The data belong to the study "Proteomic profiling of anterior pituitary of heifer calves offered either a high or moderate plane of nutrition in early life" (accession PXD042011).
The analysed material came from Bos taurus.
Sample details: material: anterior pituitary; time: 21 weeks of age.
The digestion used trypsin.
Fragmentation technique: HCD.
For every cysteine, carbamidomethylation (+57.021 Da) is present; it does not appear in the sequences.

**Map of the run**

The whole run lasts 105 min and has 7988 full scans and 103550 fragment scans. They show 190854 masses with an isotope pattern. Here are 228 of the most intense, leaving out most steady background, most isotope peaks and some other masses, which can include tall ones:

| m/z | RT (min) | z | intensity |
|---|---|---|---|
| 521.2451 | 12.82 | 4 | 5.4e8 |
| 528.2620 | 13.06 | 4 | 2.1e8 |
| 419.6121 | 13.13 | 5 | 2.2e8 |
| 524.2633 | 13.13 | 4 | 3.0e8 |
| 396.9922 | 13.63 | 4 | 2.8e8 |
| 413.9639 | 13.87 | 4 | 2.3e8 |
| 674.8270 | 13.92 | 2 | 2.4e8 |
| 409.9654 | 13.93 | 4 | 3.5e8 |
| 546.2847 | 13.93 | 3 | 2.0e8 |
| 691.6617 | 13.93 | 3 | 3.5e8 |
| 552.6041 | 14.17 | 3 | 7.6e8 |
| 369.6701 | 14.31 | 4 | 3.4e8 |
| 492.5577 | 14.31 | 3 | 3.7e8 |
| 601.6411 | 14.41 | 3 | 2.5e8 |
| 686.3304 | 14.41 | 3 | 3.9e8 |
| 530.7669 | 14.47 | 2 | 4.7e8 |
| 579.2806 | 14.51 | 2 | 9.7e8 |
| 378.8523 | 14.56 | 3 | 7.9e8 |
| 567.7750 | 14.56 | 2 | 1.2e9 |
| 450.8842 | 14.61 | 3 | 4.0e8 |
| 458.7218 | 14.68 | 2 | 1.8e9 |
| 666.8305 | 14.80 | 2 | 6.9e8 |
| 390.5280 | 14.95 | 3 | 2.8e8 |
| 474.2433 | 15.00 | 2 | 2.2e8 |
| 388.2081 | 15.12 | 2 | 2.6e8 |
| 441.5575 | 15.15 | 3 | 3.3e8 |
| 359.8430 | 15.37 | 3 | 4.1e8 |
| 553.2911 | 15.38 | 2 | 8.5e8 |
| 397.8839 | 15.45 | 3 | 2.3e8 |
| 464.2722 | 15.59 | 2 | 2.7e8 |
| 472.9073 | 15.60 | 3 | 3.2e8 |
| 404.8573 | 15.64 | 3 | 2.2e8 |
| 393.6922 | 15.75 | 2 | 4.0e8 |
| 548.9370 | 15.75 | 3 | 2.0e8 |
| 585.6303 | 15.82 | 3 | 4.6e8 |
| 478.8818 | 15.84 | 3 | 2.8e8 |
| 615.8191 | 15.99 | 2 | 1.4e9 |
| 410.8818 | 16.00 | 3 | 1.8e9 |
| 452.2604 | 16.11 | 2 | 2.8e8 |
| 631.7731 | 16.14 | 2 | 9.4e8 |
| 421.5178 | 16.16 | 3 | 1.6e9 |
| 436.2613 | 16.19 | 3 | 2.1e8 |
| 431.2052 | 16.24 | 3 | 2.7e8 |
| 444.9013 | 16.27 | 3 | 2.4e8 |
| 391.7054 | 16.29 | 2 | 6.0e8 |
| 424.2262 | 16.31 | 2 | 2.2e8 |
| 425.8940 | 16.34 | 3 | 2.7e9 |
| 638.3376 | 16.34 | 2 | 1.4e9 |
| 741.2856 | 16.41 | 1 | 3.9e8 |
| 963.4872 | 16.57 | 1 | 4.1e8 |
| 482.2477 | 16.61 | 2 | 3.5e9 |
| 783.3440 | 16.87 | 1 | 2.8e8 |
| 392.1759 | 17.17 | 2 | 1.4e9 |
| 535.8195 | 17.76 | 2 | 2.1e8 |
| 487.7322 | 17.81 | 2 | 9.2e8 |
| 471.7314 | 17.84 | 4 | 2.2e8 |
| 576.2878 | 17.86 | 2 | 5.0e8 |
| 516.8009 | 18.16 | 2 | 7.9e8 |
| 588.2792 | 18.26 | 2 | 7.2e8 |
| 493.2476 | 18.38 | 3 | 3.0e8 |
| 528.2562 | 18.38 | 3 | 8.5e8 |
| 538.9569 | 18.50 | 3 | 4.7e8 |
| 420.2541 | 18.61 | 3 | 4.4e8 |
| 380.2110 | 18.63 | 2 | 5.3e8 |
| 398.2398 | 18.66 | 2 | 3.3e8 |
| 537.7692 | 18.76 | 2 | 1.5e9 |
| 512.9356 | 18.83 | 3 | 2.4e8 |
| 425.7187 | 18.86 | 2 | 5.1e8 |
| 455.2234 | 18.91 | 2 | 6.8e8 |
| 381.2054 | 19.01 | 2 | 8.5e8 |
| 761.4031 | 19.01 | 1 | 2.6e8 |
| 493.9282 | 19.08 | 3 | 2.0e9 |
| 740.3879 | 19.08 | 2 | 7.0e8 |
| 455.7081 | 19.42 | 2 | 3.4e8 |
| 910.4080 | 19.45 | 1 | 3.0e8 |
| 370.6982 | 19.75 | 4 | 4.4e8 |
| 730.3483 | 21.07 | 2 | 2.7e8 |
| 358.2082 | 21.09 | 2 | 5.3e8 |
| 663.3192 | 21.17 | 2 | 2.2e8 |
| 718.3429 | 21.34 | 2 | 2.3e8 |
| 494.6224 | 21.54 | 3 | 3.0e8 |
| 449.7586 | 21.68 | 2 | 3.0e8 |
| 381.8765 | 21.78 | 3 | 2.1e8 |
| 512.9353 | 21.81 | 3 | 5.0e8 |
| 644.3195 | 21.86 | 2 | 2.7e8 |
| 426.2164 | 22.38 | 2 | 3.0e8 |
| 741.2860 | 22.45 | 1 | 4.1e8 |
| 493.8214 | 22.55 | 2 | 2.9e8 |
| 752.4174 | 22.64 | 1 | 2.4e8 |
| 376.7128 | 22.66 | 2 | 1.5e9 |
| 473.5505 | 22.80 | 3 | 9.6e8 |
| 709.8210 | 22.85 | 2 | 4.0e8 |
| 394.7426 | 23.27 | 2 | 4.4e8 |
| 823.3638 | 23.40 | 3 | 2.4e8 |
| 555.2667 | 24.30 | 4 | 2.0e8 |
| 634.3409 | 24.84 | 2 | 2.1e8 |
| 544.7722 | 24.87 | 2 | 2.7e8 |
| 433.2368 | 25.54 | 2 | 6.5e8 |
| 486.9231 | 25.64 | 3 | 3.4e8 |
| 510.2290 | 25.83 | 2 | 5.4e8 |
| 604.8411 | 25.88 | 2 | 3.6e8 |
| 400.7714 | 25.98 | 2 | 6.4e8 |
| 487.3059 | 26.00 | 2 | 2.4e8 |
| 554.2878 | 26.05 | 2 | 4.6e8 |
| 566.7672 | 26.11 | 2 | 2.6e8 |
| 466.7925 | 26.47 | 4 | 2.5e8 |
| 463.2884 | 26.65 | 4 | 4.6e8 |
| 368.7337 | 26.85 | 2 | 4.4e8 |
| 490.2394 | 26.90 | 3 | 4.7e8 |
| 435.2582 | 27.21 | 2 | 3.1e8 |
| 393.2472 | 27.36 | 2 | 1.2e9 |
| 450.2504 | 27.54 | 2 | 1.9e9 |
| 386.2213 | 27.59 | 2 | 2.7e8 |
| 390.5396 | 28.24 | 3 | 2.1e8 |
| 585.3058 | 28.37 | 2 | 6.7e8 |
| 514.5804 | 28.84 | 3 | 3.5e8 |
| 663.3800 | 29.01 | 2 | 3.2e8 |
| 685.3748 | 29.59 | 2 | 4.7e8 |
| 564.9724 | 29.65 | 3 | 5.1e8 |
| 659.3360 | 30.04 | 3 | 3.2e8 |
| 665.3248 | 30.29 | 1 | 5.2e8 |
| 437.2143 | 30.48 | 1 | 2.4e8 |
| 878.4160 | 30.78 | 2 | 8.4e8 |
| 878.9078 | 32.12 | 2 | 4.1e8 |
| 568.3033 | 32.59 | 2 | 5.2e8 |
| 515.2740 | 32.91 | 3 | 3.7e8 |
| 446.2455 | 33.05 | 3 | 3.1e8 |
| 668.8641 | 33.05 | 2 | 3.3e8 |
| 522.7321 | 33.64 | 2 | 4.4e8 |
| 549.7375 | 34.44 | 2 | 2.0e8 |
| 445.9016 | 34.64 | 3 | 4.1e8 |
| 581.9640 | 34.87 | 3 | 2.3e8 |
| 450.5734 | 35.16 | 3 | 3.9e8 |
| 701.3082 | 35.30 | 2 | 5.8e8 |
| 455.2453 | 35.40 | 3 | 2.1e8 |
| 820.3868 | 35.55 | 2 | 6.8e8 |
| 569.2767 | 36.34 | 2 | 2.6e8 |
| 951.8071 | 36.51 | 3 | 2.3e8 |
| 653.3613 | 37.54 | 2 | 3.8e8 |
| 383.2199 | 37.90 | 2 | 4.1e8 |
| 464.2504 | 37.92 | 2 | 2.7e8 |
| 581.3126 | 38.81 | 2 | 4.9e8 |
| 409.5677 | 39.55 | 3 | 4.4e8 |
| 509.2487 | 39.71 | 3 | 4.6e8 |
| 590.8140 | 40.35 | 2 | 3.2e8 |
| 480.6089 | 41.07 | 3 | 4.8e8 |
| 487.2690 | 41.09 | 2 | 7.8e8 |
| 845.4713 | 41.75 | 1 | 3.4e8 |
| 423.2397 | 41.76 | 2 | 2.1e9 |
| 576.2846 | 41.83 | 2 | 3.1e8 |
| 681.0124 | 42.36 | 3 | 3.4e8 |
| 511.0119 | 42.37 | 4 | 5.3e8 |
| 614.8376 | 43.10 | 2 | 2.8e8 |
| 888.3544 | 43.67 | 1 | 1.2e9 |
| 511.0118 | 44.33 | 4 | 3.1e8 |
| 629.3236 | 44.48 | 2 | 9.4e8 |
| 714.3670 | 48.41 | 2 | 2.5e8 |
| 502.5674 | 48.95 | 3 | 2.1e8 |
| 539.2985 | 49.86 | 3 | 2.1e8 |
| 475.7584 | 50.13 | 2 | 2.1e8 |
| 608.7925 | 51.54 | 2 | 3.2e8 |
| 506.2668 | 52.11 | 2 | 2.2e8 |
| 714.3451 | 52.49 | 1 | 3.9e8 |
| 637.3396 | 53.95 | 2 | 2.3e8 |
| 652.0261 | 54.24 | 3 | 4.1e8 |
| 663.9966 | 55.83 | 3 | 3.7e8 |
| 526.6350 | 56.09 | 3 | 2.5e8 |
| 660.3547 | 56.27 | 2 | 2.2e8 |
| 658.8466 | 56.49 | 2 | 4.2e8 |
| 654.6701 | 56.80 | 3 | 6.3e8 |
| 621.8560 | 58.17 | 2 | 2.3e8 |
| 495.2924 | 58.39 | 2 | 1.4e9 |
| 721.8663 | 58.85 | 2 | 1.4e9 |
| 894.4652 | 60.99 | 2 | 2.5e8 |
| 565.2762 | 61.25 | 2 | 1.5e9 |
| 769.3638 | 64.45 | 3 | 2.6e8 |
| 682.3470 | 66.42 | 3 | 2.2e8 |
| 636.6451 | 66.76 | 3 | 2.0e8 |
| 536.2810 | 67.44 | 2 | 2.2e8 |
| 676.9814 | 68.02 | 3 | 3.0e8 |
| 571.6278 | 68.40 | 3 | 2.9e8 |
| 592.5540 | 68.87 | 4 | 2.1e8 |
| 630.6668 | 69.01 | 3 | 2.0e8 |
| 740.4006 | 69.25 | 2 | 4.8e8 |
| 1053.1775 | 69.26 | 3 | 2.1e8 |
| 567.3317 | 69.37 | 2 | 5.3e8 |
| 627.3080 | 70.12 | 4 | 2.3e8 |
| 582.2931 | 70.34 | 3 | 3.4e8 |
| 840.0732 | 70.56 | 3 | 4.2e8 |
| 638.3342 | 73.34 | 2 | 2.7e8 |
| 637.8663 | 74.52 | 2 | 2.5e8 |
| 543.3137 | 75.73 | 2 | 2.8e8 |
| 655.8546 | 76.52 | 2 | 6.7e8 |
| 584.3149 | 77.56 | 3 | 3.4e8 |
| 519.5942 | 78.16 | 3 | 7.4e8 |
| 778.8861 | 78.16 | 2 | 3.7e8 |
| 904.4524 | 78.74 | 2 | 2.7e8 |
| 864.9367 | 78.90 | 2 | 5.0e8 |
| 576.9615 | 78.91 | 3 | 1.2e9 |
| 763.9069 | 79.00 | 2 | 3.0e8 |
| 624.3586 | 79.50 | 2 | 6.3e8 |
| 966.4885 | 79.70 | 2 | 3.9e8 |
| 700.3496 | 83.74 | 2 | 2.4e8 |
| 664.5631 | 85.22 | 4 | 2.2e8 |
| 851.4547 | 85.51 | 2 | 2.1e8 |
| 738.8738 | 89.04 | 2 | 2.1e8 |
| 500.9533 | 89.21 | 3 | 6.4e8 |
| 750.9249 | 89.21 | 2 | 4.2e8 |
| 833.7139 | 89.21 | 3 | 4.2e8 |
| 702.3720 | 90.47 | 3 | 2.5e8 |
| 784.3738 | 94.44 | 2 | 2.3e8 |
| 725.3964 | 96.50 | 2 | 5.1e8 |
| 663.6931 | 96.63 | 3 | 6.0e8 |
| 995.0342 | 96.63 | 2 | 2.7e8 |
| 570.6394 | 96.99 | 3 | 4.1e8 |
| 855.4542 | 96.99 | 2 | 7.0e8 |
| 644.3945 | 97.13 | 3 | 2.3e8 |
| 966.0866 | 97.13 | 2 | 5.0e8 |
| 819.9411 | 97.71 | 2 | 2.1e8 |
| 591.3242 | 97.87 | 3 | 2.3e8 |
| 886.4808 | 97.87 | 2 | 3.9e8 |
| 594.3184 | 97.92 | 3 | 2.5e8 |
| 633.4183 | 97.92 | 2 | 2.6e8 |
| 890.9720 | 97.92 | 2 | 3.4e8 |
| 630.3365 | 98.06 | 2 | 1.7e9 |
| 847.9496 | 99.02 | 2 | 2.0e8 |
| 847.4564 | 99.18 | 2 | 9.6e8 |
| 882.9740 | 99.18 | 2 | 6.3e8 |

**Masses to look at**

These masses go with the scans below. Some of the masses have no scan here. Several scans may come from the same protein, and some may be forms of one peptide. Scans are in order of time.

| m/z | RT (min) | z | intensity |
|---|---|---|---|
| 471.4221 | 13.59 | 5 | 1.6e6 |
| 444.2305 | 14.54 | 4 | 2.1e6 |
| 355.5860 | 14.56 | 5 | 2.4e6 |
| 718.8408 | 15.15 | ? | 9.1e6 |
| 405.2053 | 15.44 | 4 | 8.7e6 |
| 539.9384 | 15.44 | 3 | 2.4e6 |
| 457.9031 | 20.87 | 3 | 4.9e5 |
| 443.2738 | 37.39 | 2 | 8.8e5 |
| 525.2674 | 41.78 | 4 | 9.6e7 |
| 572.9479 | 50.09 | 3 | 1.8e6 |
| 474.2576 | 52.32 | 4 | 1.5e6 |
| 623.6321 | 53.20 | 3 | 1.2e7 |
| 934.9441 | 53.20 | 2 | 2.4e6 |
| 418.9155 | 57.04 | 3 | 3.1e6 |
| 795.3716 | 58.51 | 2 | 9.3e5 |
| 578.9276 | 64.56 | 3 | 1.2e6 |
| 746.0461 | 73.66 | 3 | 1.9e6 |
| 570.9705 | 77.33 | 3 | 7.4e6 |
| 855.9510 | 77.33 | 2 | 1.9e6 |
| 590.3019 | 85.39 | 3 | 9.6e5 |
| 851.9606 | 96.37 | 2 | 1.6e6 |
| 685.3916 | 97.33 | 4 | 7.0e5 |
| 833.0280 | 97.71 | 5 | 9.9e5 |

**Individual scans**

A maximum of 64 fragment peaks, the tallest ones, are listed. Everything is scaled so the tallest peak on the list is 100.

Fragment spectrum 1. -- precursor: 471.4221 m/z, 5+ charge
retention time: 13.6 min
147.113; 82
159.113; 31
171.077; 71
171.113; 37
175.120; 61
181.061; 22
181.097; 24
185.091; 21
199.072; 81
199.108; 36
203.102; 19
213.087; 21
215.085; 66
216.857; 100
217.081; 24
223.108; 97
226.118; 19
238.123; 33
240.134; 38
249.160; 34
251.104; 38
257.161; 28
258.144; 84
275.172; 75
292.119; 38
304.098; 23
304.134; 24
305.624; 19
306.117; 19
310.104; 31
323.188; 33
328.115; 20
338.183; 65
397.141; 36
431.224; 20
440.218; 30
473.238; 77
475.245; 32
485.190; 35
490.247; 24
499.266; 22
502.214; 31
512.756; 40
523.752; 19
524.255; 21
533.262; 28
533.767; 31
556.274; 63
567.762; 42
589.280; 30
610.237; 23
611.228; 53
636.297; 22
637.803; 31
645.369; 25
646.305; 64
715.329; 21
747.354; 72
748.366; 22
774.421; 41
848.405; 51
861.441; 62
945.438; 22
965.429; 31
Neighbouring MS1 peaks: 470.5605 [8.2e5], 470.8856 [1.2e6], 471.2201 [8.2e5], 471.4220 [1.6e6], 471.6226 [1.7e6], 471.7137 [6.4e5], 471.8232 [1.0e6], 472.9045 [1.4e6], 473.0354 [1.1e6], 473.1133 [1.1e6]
Suggested sequence: KEEDSHTTLHETPTTGNHYR
Estimated confidence: high, 99%
Fragment assignments:
175.120	y1
338.183	y2
475.245	y3
238.123	y3 2+
589.280	y4
646.305	y5
747.354	y6
848.405	y7
945.438	y8
473.238	y8 2+
523.752	y9 2+
258.144	b2
502.214	b4
240.134	b2-H2O
185.091	b3-H2O 2+
485.190	b4-NH3
524.255	y9 2+ iso1

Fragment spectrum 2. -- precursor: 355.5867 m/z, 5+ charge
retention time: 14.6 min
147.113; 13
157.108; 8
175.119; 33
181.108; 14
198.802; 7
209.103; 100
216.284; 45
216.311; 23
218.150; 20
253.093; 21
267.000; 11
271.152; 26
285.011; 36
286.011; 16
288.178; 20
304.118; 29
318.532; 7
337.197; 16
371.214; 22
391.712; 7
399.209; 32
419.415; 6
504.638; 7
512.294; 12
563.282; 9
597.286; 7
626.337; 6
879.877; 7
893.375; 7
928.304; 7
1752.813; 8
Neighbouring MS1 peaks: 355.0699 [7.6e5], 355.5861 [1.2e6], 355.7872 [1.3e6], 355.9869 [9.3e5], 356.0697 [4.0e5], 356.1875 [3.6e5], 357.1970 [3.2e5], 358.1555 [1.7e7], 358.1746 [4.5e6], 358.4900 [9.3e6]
Suggested sequence: RNQLHDEVHQWRR
Estimated confidence: high, 99%
Fragment assignments:
175.119	y1
391.712	y5 2+
563.282	y8 2+
271.152	b2
399.209	b3
512.294	b4
157.108	y1-H2O
371.214	a3

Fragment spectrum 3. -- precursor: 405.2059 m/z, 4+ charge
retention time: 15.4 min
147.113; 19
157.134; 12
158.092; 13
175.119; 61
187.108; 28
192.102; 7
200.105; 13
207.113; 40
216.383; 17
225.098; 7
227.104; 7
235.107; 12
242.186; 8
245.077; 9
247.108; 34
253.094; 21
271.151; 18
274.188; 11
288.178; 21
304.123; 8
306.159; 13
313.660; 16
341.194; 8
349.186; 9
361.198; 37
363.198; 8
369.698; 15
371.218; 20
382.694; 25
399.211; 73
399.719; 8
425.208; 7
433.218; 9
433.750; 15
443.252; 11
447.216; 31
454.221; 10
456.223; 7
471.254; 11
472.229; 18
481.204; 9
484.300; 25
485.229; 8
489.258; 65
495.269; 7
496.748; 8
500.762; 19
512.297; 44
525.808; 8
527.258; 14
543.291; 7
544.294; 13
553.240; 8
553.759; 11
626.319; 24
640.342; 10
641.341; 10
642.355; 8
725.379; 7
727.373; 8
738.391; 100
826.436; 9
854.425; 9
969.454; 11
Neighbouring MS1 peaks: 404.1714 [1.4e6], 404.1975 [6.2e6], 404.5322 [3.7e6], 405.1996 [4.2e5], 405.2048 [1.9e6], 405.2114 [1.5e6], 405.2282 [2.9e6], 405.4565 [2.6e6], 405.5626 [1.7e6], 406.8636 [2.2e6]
Compared with scan 2, this peptide measures about 156.10 Da lighter. The peaks in common include scan 2's b2, b3, b4 and y1. Moved by the same mass, divided by the ion's charge: that scan's y5 2+ to 313.660 (y4 2+ here), y8 2+ to 485.229 (y7 2+ here).
Suggested sequence: RNQLHDEVHQWR
Estimated confidence: high, 99%
Fragment assignments:
175.119	y1
361.198	y2
489.258	y3
626.319	y4
313.660	y4 2+
725.379	y5
363.198	y5 2+
854.425	y6
969.454	y7
485.229	y7 2+
553.759	y8 2+
271.151	b2
399.211	b3
200.105	b3 2+
512.297	b4
382.694	b6 2+
447.216	b7 2+
496.748	b8 2+
158.092	y1-NH3
472.229	y3-NH3
495.269	b4-NH3
371.218	a3
484.300	a4
225.098	internal-HD-CO
245.077	internal-DE
253.094	internal-HD
481.204	internal-HDEV

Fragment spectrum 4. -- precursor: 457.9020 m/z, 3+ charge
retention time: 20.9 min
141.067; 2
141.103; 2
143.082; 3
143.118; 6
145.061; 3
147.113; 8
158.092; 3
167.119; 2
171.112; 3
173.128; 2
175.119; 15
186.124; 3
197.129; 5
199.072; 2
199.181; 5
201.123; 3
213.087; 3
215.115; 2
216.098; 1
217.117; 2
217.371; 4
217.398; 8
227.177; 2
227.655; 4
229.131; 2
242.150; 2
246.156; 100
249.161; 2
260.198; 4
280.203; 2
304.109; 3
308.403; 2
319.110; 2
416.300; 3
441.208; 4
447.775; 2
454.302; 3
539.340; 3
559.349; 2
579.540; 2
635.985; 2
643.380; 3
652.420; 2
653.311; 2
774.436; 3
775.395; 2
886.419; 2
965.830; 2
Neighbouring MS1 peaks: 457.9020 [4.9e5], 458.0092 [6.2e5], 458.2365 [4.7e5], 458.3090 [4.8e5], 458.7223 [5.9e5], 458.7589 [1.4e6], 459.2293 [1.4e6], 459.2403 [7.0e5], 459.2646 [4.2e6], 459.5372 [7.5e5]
Suggested sequence: no confident match

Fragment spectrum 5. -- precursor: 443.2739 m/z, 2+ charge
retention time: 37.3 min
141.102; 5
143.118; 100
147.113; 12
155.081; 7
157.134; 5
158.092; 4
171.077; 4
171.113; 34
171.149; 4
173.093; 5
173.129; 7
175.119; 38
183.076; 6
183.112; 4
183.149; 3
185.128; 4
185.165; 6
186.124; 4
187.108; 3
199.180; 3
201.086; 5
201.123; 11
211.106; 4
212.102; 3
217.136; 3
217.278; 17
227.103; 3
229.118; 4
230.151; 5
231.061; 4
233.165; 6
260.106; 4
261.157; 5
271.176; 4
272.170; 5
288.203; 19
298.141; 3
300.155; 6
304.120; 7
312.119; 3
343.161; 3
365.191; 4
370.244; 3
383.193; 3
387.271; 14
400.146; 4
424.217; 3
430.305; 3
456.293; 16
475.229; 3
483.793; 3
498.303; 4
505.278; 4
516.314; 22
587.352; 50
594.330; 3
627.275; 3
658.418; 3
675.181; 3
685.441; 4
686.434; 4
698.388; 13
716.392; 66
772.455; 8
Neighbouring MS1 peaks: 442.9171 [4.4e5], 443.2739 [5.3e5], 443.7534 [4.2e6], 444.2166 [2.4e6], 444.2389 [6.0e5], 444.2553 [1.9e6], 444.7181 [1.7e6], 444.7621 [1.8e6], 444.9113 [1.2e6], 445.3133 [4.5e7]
Suggested sequence: INDIIAVK
Estimated confidence: medium, 65%
Fragment assignments:
147.113	y1
430.305	y4
658.418	y6
772.455	y7
343.161	b3
211.106	b2-NH3

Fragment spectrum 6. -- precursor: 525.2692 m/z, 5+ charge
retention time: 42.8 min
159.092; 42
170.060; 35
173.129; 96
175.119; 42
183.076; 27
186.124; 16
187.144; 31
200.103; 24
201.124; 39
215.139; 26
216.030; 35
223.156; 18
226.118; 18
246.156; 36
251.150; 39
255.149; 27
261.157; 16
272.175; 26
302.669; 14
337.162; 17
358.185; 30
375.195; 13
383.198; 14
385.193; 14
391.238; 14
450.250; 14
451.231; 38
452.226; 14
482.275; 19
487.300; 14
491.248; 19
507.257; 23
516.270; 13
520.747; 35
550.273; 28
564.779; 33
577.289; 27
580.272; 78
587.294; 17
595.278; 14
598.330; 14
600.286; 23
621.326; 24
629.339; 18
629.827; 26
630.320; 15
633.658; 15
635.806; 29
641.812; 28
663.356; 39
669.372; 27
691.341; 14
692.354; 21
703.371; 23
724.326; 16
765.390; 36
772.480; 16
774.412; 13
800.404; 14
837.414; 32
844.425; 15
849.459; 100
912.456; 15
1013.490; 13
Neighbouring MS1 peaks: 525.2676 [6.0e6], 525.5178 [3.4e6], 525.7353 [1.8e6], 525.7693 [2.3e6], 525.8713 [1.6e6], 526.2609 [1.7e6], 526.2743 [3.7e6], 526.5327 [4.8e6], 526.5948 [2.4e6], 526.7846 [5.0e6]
Suggested sequence: ERPVFTNHFLVELHRGGEEEAR
Estimated confidence: high, 99%
Fragment assignments:
175.119	y1
246.156	y2
375.195	y3
452.226	y8 2+
520.747	y9 2+
577.289	y10 2+
385.193	y10 3+
641.812	y11 2+
691.341	y12 2+
383.198	b3
482.275	b4
629.339	b5
844.425	b7
491.248	b8 2+
564.779	b9 2+
621.326	b10 2+

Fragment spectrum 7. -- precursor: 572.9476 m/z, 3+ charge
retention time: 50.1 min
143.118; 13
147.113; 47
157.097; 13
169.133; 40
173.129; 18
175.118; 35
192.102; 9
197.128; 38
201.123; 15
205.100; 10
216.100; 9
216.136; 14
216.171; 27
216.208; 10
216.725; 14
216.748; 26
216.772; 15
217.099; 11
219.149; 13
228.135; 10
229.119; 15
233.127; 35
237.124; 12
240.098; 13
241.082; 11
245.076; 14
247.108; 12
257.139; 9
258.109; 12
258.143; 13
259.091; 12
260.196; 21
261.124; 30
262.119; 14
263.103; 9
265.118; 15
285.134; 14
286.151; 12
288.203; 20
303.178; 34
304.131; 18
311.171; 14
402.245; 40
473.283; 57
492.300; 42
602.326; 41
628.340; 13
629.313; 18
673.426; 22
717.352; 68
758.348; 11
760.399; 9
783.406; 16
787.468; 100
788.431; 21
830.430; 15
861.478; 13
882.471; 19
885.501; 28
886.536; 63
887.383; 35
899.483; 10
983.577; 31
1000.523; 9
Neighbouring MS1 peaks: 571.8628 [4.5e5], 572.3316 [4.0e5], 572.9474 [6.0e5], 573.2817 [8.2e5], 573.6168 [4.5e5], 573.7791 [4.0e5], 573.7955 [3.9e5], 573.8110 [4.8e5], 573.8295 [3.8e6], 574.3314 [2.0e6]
Suggested sequence: KEELEEELDEAVQR
Estimated confidence: high, 99%
Fragment assignments:
175.118	y1
303.178	y2
402.245	y3
473.283	y4
602.326	y5
717.352	y6
830.430	y7
258.143	b2
629.313	b5
758.348	b6
286.151	y2-NH3

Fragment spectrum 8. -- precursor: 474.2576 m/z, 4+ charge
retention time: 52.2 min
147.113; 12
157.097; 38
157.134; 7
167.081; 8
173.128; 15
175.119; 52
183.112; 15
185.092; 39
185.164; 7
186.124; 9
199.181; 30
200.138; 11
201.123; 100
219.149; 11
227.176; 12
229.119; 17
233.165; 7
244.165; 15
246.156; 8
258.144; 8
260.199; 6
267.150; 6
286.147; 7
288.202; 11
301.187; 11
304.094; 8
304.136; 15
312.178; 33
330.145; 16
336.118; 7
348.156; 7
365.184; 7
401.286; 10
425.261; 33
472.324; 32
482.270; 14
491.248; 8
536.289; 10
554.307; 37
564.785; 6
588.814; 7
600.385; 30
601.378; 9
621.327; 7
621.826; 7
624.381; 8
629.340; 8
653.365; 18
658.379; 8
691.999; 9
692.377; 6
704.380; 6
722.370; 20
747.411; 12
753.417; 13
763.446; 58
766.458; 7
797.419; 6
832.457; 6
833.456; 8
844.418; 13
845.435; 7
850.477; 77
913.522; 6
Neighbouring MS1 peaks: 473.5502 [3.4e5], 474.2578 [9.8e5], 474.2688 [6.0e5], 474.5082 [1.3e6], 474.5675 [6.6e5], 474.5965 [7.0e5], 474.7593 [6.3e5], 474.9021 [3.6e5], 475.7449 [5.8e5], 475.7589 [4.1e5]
Against scan 6, the neutral mass is about 728.31 Da lighter. The peaks in common include scan 6's b4, b5, b7, b8 2+, b9 2+, b10 2+ and y1.
Suggested sequence: ERPVFTNHFLVELHR
Estimated confidence: high, 99%
Fragment assignments:
175.119	y1
312.178	y2
425.261	y3
554.307	y4
653.365	y5
766.458	y6
913.522	y7
286.147	b2
482.270	b4
629.340	b5
844.418	b7
491.248	b8 2+
564.785	b9 2+
621.327	b10 2+
536.289	y4-H2O
747.411	y12-H2O 2+
621.826	b10 2+ iso1

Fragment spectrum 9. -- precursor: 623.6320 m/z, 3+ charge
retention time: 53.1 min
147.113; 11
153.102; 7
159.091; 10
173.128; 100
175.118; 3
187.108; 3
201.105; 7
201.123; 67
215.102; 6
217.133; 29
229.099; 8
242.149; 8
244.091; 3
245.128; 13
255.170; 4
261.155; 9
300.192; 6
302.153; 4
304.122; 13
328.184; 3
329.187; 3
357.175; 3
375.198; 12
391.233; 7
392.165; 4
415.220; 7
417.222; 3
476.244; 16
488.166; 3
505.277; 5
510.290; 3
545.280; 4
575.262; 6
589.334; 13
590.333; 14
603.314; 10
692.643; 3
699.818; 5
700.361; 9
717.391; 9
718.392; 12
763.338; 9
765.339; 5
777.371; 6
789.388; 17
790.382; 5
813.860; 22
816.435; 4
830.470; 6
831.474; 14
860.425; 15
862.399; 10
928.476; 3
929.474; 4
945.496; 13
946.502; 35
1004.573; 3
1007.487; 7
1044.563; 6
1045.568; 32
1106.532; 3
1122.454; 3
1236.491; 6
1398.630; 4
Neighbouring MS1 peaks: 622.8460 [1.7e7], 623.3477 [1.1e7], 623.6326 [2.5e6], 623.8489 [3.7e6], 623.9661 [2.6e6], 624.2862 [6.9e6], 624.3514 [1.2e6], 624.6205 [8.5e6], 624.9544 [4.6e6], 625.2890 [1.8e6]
Suggested sequence: FKNEDEVFAWNNEVK
Estimated confidence: fairly high, 90%
Fragment assignments:
147.113	y1
603.314	y5
302.153	y5 2+
789.388	y6
860.425	y7
1007.487	y8
763.338	b6
862.399	b7
545.280	y9-NH3 2+
159.091	imm(W)
Further peaks fit a co-eluting peptide: SLVDLQLTNNK, charge 2, m/z 622.85; its peaks: b2 201.123, y2 261.155, b3 300.192, y3 375.198, b4 415.220, y4 476.244, y5 589.334, y6 717.391, y7 830.470, y8 945.496, y9 1044.563

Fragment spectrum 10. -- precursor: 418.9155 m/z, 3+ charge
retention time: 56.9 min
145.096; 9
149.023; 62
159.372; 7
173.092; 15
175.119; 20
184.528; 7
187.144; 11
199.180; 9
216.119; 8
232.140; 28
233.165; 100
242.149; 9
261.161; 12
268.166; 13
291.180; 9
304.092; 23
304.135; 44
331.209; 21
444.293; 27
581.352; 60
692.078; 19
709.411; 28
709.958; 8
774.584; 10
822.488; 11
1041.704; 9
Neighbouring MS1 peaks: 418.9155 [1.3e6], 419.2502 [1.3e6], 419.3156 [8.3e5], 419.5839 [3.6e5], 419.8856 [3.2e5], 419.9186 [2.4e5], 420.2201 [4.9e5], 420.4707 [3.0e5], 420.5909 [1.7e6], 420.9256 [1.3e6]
Suggested sequence: FIATLQHLVGR
Estimated confidence: high, 99%
Fragment assignments:
175.119	y1
232.140	y2
331.209	y3
444.293	y4
581.352	y5
291.180	y5 2+
709.411	y6
822.488	y7
261.161	b2
233.165	a2
145.096	internal-AT-CO
173.092	internal-AT
242.149	internal-LQ

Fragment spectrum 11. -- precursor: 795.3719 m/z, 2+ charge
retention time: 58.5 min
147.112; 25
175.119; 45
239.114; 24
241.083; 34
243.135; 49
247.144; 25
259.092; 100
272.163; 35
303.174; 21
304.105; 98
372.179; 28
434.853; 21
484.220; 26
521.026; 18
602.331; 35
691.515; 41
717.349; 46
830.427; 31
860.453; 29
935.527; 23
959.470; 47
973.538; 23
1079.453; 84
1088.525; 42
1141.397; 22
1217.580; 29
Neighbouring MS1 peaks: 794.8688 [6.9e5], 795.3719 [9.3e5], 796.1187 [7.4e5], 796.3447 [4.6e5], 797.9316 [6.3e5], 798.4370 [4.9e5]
Suggested sequence: EELEEELDEAVQR at M+1
Estimated confidence: high, 99%
Fragment assignments:
175.119	y1
303.174	y2
602.331	y5
717.349	y6
830.427	y7
959.470	y8
1088.525	y9
1217.580	y10
259.092	b2
372.179	b3
241.083	b2-H2O
243.135	internal-EL

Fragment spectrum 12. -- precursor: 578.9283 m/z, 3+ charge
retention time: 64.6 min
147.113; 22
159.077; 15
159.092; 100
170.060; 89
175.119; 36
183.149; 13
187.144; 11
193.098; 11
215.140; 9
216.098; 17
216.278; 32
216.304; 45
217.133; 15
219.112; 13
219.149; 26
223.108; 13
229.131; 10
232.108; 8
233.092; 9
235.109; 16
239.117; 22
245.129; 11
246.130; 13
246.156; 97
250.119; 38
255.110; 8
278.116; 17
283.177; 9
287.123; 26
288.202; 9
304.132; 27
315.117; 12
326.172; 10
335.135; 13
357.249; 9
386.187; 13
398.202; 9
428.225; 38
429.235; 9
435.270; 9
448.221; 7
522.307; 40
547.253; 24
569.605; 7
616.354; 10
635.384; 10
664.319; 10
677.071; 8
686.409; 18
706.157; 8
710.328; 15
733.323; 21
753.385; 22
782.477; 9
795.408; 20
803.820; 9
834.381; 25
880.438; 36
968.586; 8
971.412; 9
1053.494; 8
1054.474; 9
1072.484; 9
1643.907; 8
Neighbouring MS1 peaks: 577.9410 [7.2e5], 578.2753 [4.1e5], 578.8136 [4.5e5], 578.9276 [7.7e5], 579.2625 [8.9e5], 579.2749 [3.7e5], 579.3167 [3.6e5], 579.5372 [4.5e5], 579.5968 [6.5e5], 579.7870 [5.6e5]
Suggested sequence: WPFMTTHTWGEDAR
Estimated confidence: fairly high, 90%
Fragment assignments:
175.119	y1
246.156	y2
547.253	y5
733.323	y6
834.381	y7
1072.484	y9
229.131	y2-NH3
1054.474	y9-H2O
159.092	imm(W)

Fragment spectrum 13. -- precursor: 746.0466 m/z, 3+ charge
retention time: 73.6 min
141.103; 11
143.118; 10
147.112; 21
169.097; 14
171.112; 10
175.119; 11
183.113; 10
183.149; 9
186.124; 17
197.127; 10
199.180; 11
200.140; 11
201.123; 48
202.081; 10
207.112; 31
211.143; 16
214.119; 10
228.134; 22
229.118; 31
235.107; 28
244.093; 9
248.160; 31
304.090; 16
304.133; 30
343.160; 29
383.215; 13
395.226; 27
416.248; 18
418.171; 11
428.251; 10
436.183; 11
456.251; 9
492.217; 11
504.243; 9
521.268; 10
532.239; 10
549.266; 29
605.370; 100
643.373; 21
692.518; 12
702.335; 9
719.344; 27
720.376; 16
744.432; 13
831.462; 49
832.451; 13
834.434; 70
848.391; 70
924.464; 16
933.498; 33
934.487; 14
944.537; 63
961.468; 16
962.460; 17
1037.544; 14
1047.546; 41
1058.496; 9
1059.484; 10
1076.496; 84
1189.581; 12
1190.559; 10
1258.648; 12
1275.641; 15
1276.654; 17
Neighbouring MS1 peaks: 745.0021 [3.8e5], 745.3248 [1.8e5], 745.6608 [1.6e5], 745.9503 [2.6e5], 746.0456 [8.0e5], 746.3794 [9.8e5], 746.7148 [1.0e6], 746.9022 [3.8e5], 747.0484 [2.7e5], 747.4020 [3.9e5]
Suggested sequence: GYRDINEIDINVNDPLFTK
Estimated confidence: high, 99%
Fragment assignments:
147.112	y1
248.160	y2
395.226	y3
605.370	y5
834.434	y7
933.498	y8
1047.546	y9
1275.641	y11
492.217	b4
719.344	b6
848.391	b7
961.468	b8
1076.496	b9
1189.581	b10
1058.496	b9-H2O
183.149	internal-PL-CO
186.124	internal-NV-CO
200.140	internal-IN-CO
201.123	internal-DI-CO
211.143	internal-PL
214.119	internal-NV
228.134	internal-IN
229.118	internal-DI
244.093	internal-NE
343.160	internal-DIN
1276.654	y11 iso1
Further peaks fit a co-eluting peptide: SFSNIISTLNPTAK, charge 2, m/z 746.91; its peaks: b2 235.107, y4 416.248, b4 436.183, b5 549.266, y6 643.373, y9 944.537

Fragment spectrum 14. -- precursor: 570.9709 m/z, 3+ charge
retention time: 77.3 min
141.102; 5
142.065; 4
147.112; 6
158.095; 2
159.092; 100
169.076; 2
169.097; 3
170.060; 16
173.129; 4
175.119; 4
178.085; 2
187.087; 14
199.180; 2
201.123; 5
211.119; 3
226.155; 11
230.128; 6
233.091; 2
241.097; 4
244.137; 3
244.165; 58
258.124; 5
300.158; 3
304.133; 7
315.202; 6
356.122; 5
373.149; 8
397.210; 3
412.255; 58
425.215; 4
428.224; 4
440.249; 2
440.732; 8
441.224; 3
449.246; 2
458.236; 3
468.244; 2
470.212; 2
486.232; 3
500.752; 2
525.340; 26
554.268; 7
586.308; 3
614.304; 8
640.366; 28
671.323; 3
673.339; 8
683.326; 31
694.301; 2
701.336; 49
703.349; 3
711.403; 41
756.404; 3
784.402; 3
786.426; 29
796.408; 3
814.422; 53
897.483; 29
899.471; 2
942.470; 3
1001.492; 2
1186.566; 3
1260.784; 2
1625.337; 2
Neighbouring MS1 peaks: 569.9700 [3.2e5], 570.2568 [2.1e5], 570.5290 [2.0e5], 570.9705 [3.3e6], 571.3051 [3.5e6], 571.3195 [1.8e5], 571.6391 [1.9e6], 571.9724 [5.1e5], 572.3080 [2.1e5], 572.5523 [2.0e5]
Suggested sequence: AREAWSIWADIPAPK
Estimated confidence: high, 99%
Fragment assignments:
147.112	y1
244.165	y2
315.202	y3
412.255	y4
525.340	y5
640.366	y6
711.403	y7
897.483	y8
449.246	y8 2+
428.224	b4
614.304	b5
701.336	b6
814.422	b7
500.752	b8 2+
1186.566	b10
226.155	y2-H2O
440.732	y8-NH3 2+
211.119	b2-NH3
683.326	b6-H2O
796.408	b7-H2O
586.308	a5
673.339	a6
786.426	a7
141.102	internal-PA-CO
169.097	internal-PA
173.129	internal-SI-CO
201.123	internal-SI
230.128	internal-AW-CO
258.124	internal-AW
300.158	internal-ADI
373.149	internal-WAD
397.210	internal-ADIP
458.236	internal-AWSI
486.232	internal-IWAD
159.092	imm(W)

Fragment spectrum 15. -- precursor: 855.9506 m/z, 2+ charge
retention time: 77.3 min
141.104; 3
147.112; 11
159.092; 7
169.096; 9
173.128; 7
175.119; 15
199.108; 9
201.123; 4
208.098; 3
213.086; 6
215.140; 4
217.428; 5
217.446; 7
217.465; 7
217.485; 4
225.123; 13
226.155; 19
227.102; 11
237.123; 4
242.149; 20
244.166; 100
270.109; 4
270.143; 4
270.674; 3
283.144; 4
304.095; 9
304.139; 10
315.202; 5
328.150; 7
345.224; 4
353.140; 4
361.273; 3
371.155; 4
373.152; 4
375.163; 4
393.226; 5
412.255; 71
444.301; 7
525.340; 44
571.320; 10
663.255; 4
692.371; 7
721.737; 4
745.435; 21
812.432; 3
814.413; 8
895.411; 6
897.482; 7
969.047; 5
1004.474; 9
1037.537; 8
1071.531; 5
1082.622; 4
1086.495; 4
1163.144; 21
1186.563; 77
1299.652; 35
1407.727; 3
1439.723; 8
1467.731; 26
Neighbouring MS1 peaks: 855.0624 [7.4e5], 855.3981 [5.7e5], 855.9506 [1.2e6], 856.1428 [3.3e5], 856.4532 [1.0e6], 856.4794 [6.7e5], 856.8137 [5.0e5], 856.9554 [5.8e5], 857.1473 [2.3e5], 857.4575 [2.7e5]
The same neutral mass as scan 14, at another charge and at about the same time. Shared peaks include scan 14's b7, b10, y1, y2, y3, y4, y5 and y8.
Suggested sequence: AREAWSIWADIPAPK
Estimated confidence: high, 99%
Fragment assignments:
147.112	y1
244.166	y2
315.202	y3
412.255	y4
525.340	y5
897.482	y8
814.413	b7
1071.531	b9
1186.563	b10
1299.652	b11
1467.731	b13
226.155	y2-H2O
141.104	internal-PA-CO
169.096	internal-PA
173.128	internal-SI-CO
201.123	internal-SI
373.152	internal-WAD
159.092	imm(W)

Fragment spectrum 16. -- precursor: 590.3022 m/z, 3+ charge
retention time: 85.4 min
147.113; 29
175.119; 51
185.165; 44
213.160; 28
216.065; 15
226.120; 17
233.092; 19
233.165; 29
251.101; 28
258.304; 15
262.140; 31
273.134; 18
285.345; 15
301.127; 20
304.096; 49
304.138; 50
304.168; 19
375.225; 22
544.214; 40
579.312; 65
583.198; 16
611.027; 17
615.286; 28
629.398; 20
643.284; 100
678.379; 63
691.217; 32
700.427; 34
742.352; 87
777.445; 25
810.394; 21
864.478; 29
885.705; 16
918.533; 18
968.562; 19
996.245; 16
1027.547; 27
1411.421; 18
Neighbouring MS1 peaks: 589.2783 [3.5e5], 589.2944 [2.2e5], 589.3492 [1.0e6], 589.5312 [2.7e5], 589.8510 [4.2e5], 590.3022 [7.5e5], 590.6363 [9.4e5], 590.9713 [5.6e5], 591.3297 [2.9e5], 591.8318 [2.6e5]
Suggested sequence: HYAGDVVYSVVGFIDK
Estimated confidence: high, 99%
Fragment assignments:
147.113	y1
262.140	y2
375.225	y3
579.312	y5
678.379	y6
777.445	y7
864.478	y8
1027.547	y9
301.127	b2
544.214	b5
643.284	b6
742.352	b7
273.134	a2
615.286	a6
233.092	internal-YS-H2O
251.101	internal-YS

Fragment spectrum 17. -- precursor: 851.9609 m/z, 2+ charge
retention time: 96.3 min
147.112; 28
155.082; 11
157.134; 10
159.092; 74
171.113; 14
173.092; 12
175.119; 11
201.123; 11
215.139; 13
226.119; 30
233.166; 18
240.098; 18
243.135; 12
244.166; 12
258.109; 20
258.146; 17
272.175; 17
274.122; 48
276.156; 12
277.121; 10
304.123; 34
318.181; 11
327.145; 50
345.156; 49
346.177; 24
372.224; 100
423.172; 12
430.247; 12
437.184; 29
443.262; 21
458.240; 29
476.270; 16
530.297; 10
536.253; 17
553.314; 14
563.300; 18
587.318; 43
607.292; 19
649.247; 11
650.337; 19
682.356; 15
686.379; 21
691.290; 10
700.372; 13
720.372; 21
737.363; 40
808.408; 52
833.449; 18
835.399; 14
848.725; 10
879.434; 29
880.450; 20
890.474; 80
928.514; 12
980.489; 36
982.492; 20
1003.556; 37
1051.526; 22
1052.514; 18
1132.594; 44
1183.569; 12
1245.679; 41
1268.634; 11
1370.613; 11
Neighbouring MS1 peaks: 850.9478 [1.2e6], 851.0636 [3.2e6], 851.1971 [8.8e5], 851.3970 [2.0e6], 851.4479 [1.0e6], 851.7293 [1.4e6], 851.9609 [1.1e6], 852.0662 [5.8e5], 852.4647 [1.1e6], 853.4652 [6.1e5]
Suggested sequence: GTWILELGFVGSAPQK
Estimated confidence: high, 99%
Fragment assignments:
147.112	y1
372.224	y3
443.262	y4
530.297	y5
587.318	y6
686.379	y7
833.449	y8
890.474	y9
1003.556	y10
1132.594	y11
1245.679	y12
345.156	b3
458.240	b4
700.372	b6
258.146	y2-NH3
327.145	b3-H2O
553.314	b5-H2O
682.356	b6-H2O
430.247	a4
171.113	internal-LG
215.139	internal-LE-CO
226.119	internal-PQ
243.135	internal-LE
318.181	internal-LGF
159.092	imm(W)
Further peaks fit a co-eluting peptide: LCYVALDFEQEMATAASSSSLEK, charge 3, m/z 850.73; its peaks: b2 274.122, y2 276.156, b3 437.184, y4 476.270, b4 536.253, y5 563.300, b5 607.292, y6 650.337, b6 720.372, y7 737.363, y8 808.408, b7 835.399, y10 980.489, y11 1051.526

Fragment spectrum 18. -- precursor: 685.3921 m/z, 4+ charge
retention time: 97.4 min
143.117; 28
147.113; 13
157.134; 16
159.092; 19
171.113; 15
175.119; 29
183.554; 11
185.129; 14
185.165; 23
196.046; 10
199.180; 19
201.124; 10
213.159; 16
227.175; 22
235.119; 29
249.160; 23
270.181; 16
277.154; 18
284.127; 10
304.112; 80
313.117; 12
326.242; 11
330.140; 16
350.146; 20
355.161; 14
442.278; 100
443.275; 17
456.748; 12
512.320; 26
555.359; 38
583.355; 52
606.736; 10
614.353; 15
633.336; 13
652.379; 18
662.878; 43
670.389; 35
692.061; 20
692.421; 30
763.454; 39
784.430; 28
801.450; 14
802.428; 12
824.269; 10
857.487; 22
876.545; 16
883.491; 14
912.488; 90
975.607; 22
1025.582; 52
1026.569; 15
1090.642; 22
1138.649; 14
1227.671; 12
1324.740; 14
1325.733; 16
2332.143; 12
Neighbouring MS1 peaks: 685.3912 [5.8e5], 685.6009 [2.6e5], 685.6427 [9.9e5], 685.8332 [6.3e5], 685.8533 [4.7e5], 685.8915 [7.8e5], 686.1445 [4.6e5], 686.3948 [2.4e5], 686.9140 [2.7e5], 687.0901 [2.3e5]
Suggested sequence: RLELASNQLLYLPHDVLAHLPGLR
Estimated confidence: high, 99%
Fragment assignments:
175.119	y1
442.278	y4
555.359	y5
692.421	y6
763.454	y7
876.545	y8
975.607	y9
1090.642	y10
614.353	y11 2+
1324.740	y12
662.878	y12 2+
857.487	y15 2+
652.379	y17 3+
512.320	b4
583.355	b5
670.389	b6
784.430	b7
912.488	b8
456.748	b8 2+
1025.582	b9
1138.649	b10
1026.569	y18-NH3 2+
143.117	internal-GL-CO
157.134	internal-LA-CO
171.113	internal-GL
185.129	internal-LA
185.165	internal-VL-CO
199.180	internal-LL-CO
213.159	internal-VL
227.175	internal-LL
235.119	internal-PH
249.160	internal-LY-CO
277.154	internal-LY
330.140	internal-SNQ
350.146	internal-PHD
633.336	internal-PHDVLA
1325.733	y12 iso1

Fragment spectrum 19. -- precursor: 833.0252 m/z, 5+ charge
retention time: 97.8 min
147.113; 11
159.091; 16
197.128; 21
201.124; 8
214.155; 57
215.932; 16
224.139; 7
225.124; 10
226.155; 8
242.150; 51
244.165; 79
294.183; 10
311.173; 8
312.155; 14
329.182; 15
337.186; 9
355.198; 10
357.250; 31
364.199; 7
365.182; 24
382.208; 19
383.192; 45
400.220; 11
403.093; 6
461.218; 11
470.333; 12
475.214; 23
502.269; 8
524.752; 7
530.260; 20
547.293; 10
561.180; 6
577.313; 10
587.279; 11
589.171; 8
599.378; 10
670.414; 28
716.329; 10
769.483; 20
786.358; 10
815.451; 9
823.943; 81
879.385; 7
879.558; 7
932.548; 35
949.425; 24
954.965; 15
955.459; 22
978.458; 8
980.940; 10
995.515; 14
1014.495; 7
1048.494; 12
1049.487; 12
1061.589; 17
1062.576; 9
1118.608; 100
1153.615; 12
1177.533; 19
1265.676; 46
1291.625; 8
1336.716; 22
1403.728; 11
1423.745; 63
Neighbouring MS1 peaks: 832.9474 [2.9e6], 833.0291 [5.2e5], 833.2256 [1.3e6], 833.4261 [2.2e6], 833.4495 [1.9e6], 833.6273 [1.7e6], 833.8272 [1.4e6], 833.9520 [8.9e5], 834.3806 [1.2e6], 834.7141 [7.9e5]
Suggested sequence: VM[Oxidation]DRPGNYVEPTIVTGLDHDASIVHTETFAPILYVFK
Estimated confidence: low, 60%
Fragment assignments:
147.113	y1
294.183	y2
197.128	y3 2+
995.515	y27 3+
786.358	b7
949.425	b8
475.214	b8 2+
1048.494	b9
524.752	b9 2+
1177.533	b10
823.943	y14-H2O 2+

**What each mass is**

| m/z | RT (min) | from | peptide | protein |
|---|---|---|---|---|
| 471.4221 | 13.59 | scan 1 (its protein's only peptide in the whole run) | KEEDSHTTLHETPTTGNHYR | PLPP1 (rests on one peptide) |
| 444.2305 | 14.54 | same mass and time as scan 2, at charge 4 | RNQLHDEVHQWRR | PCSK2 |
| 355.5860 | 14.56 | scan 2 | RNQLHDEVHQWRR | PCSK2 |
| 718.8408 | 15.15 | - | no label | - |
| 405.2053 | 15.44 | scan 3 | RNQLHDEVHQWR | PCSK2 |
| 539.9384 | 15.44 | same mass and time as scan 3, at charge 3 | RNQLHDEVHQWR | PCSK2 |
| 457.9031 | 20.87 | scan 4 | no label | - |
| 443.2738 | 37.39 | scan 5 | INDIIAVK (uncertain) | MYO1D, if the peptide is right |
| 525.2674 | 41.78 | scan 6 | ERPVFTNHFLVELHRGGEEEAR | a variant or close relative of PCSK2 |
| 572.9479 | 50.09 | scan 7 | KEELEEELDEAVQR | PCSK2 |
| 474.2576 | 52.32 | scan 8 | ERPVFTNHFLVELHR | PCSK2 |
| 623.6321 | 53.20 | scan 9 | FKNEDEVFAWNNEVK | ALDH7A1 |
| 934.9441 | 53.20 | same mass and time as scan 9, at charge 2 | FKNEDEVFAWNNEVK | ALDH7A1 |
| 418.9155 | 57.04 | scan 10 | FIATLQHLVGR | PREP |
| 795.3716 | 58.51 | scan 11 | EELEEELDEAVQR at M+1 | PCSK2 |
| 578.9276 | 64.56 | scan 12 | WPFMTTHTWGEDAR | PCSK2 |
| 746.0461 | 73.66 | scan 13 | GYRDINEIDINVNDPLFTK | PCSK2 |
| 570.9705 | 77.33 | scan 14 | AREAWSIWADIPAPK | a variant or close relative of ALDH7A1 |
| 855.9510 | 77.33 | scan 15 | AREAWSIWADIPAPK | a variant or close relative of ALDH7A1 |
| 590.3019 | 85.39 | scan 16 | HYAGDVVYSVVGFIDK | MYO1D |
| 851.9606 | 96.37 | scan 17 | GTWILELGFVGSAPQK | PCSK2 |
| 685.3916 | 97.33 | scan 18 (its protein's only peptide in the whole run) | RLELASNQLLYLPHDVLAHLPGLR | TPBG (rests on one peptide) |
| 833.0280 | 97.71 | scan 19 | VM[Oxidation]DRPGNYVEPTIVTGLDHDASIVHTETFAPILYVFK (uncertain) | ALDH7A1, if the peptide is right |

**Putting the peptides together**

- Scans 2, 3, 6, 7, 8, 11, 12, 13 and 17: 9 peptides of Neuroendocrine convertase 2 (PCSK2, Q9GLR0) or of its close relatives.
- Scans 9, 14 and 15: 2 peptides of Alpha-aminoadipic semialdehyde dehydrogenase (ALDH7A1, Q2KJC9) or of its close relatives. Scan 19 may belong here too.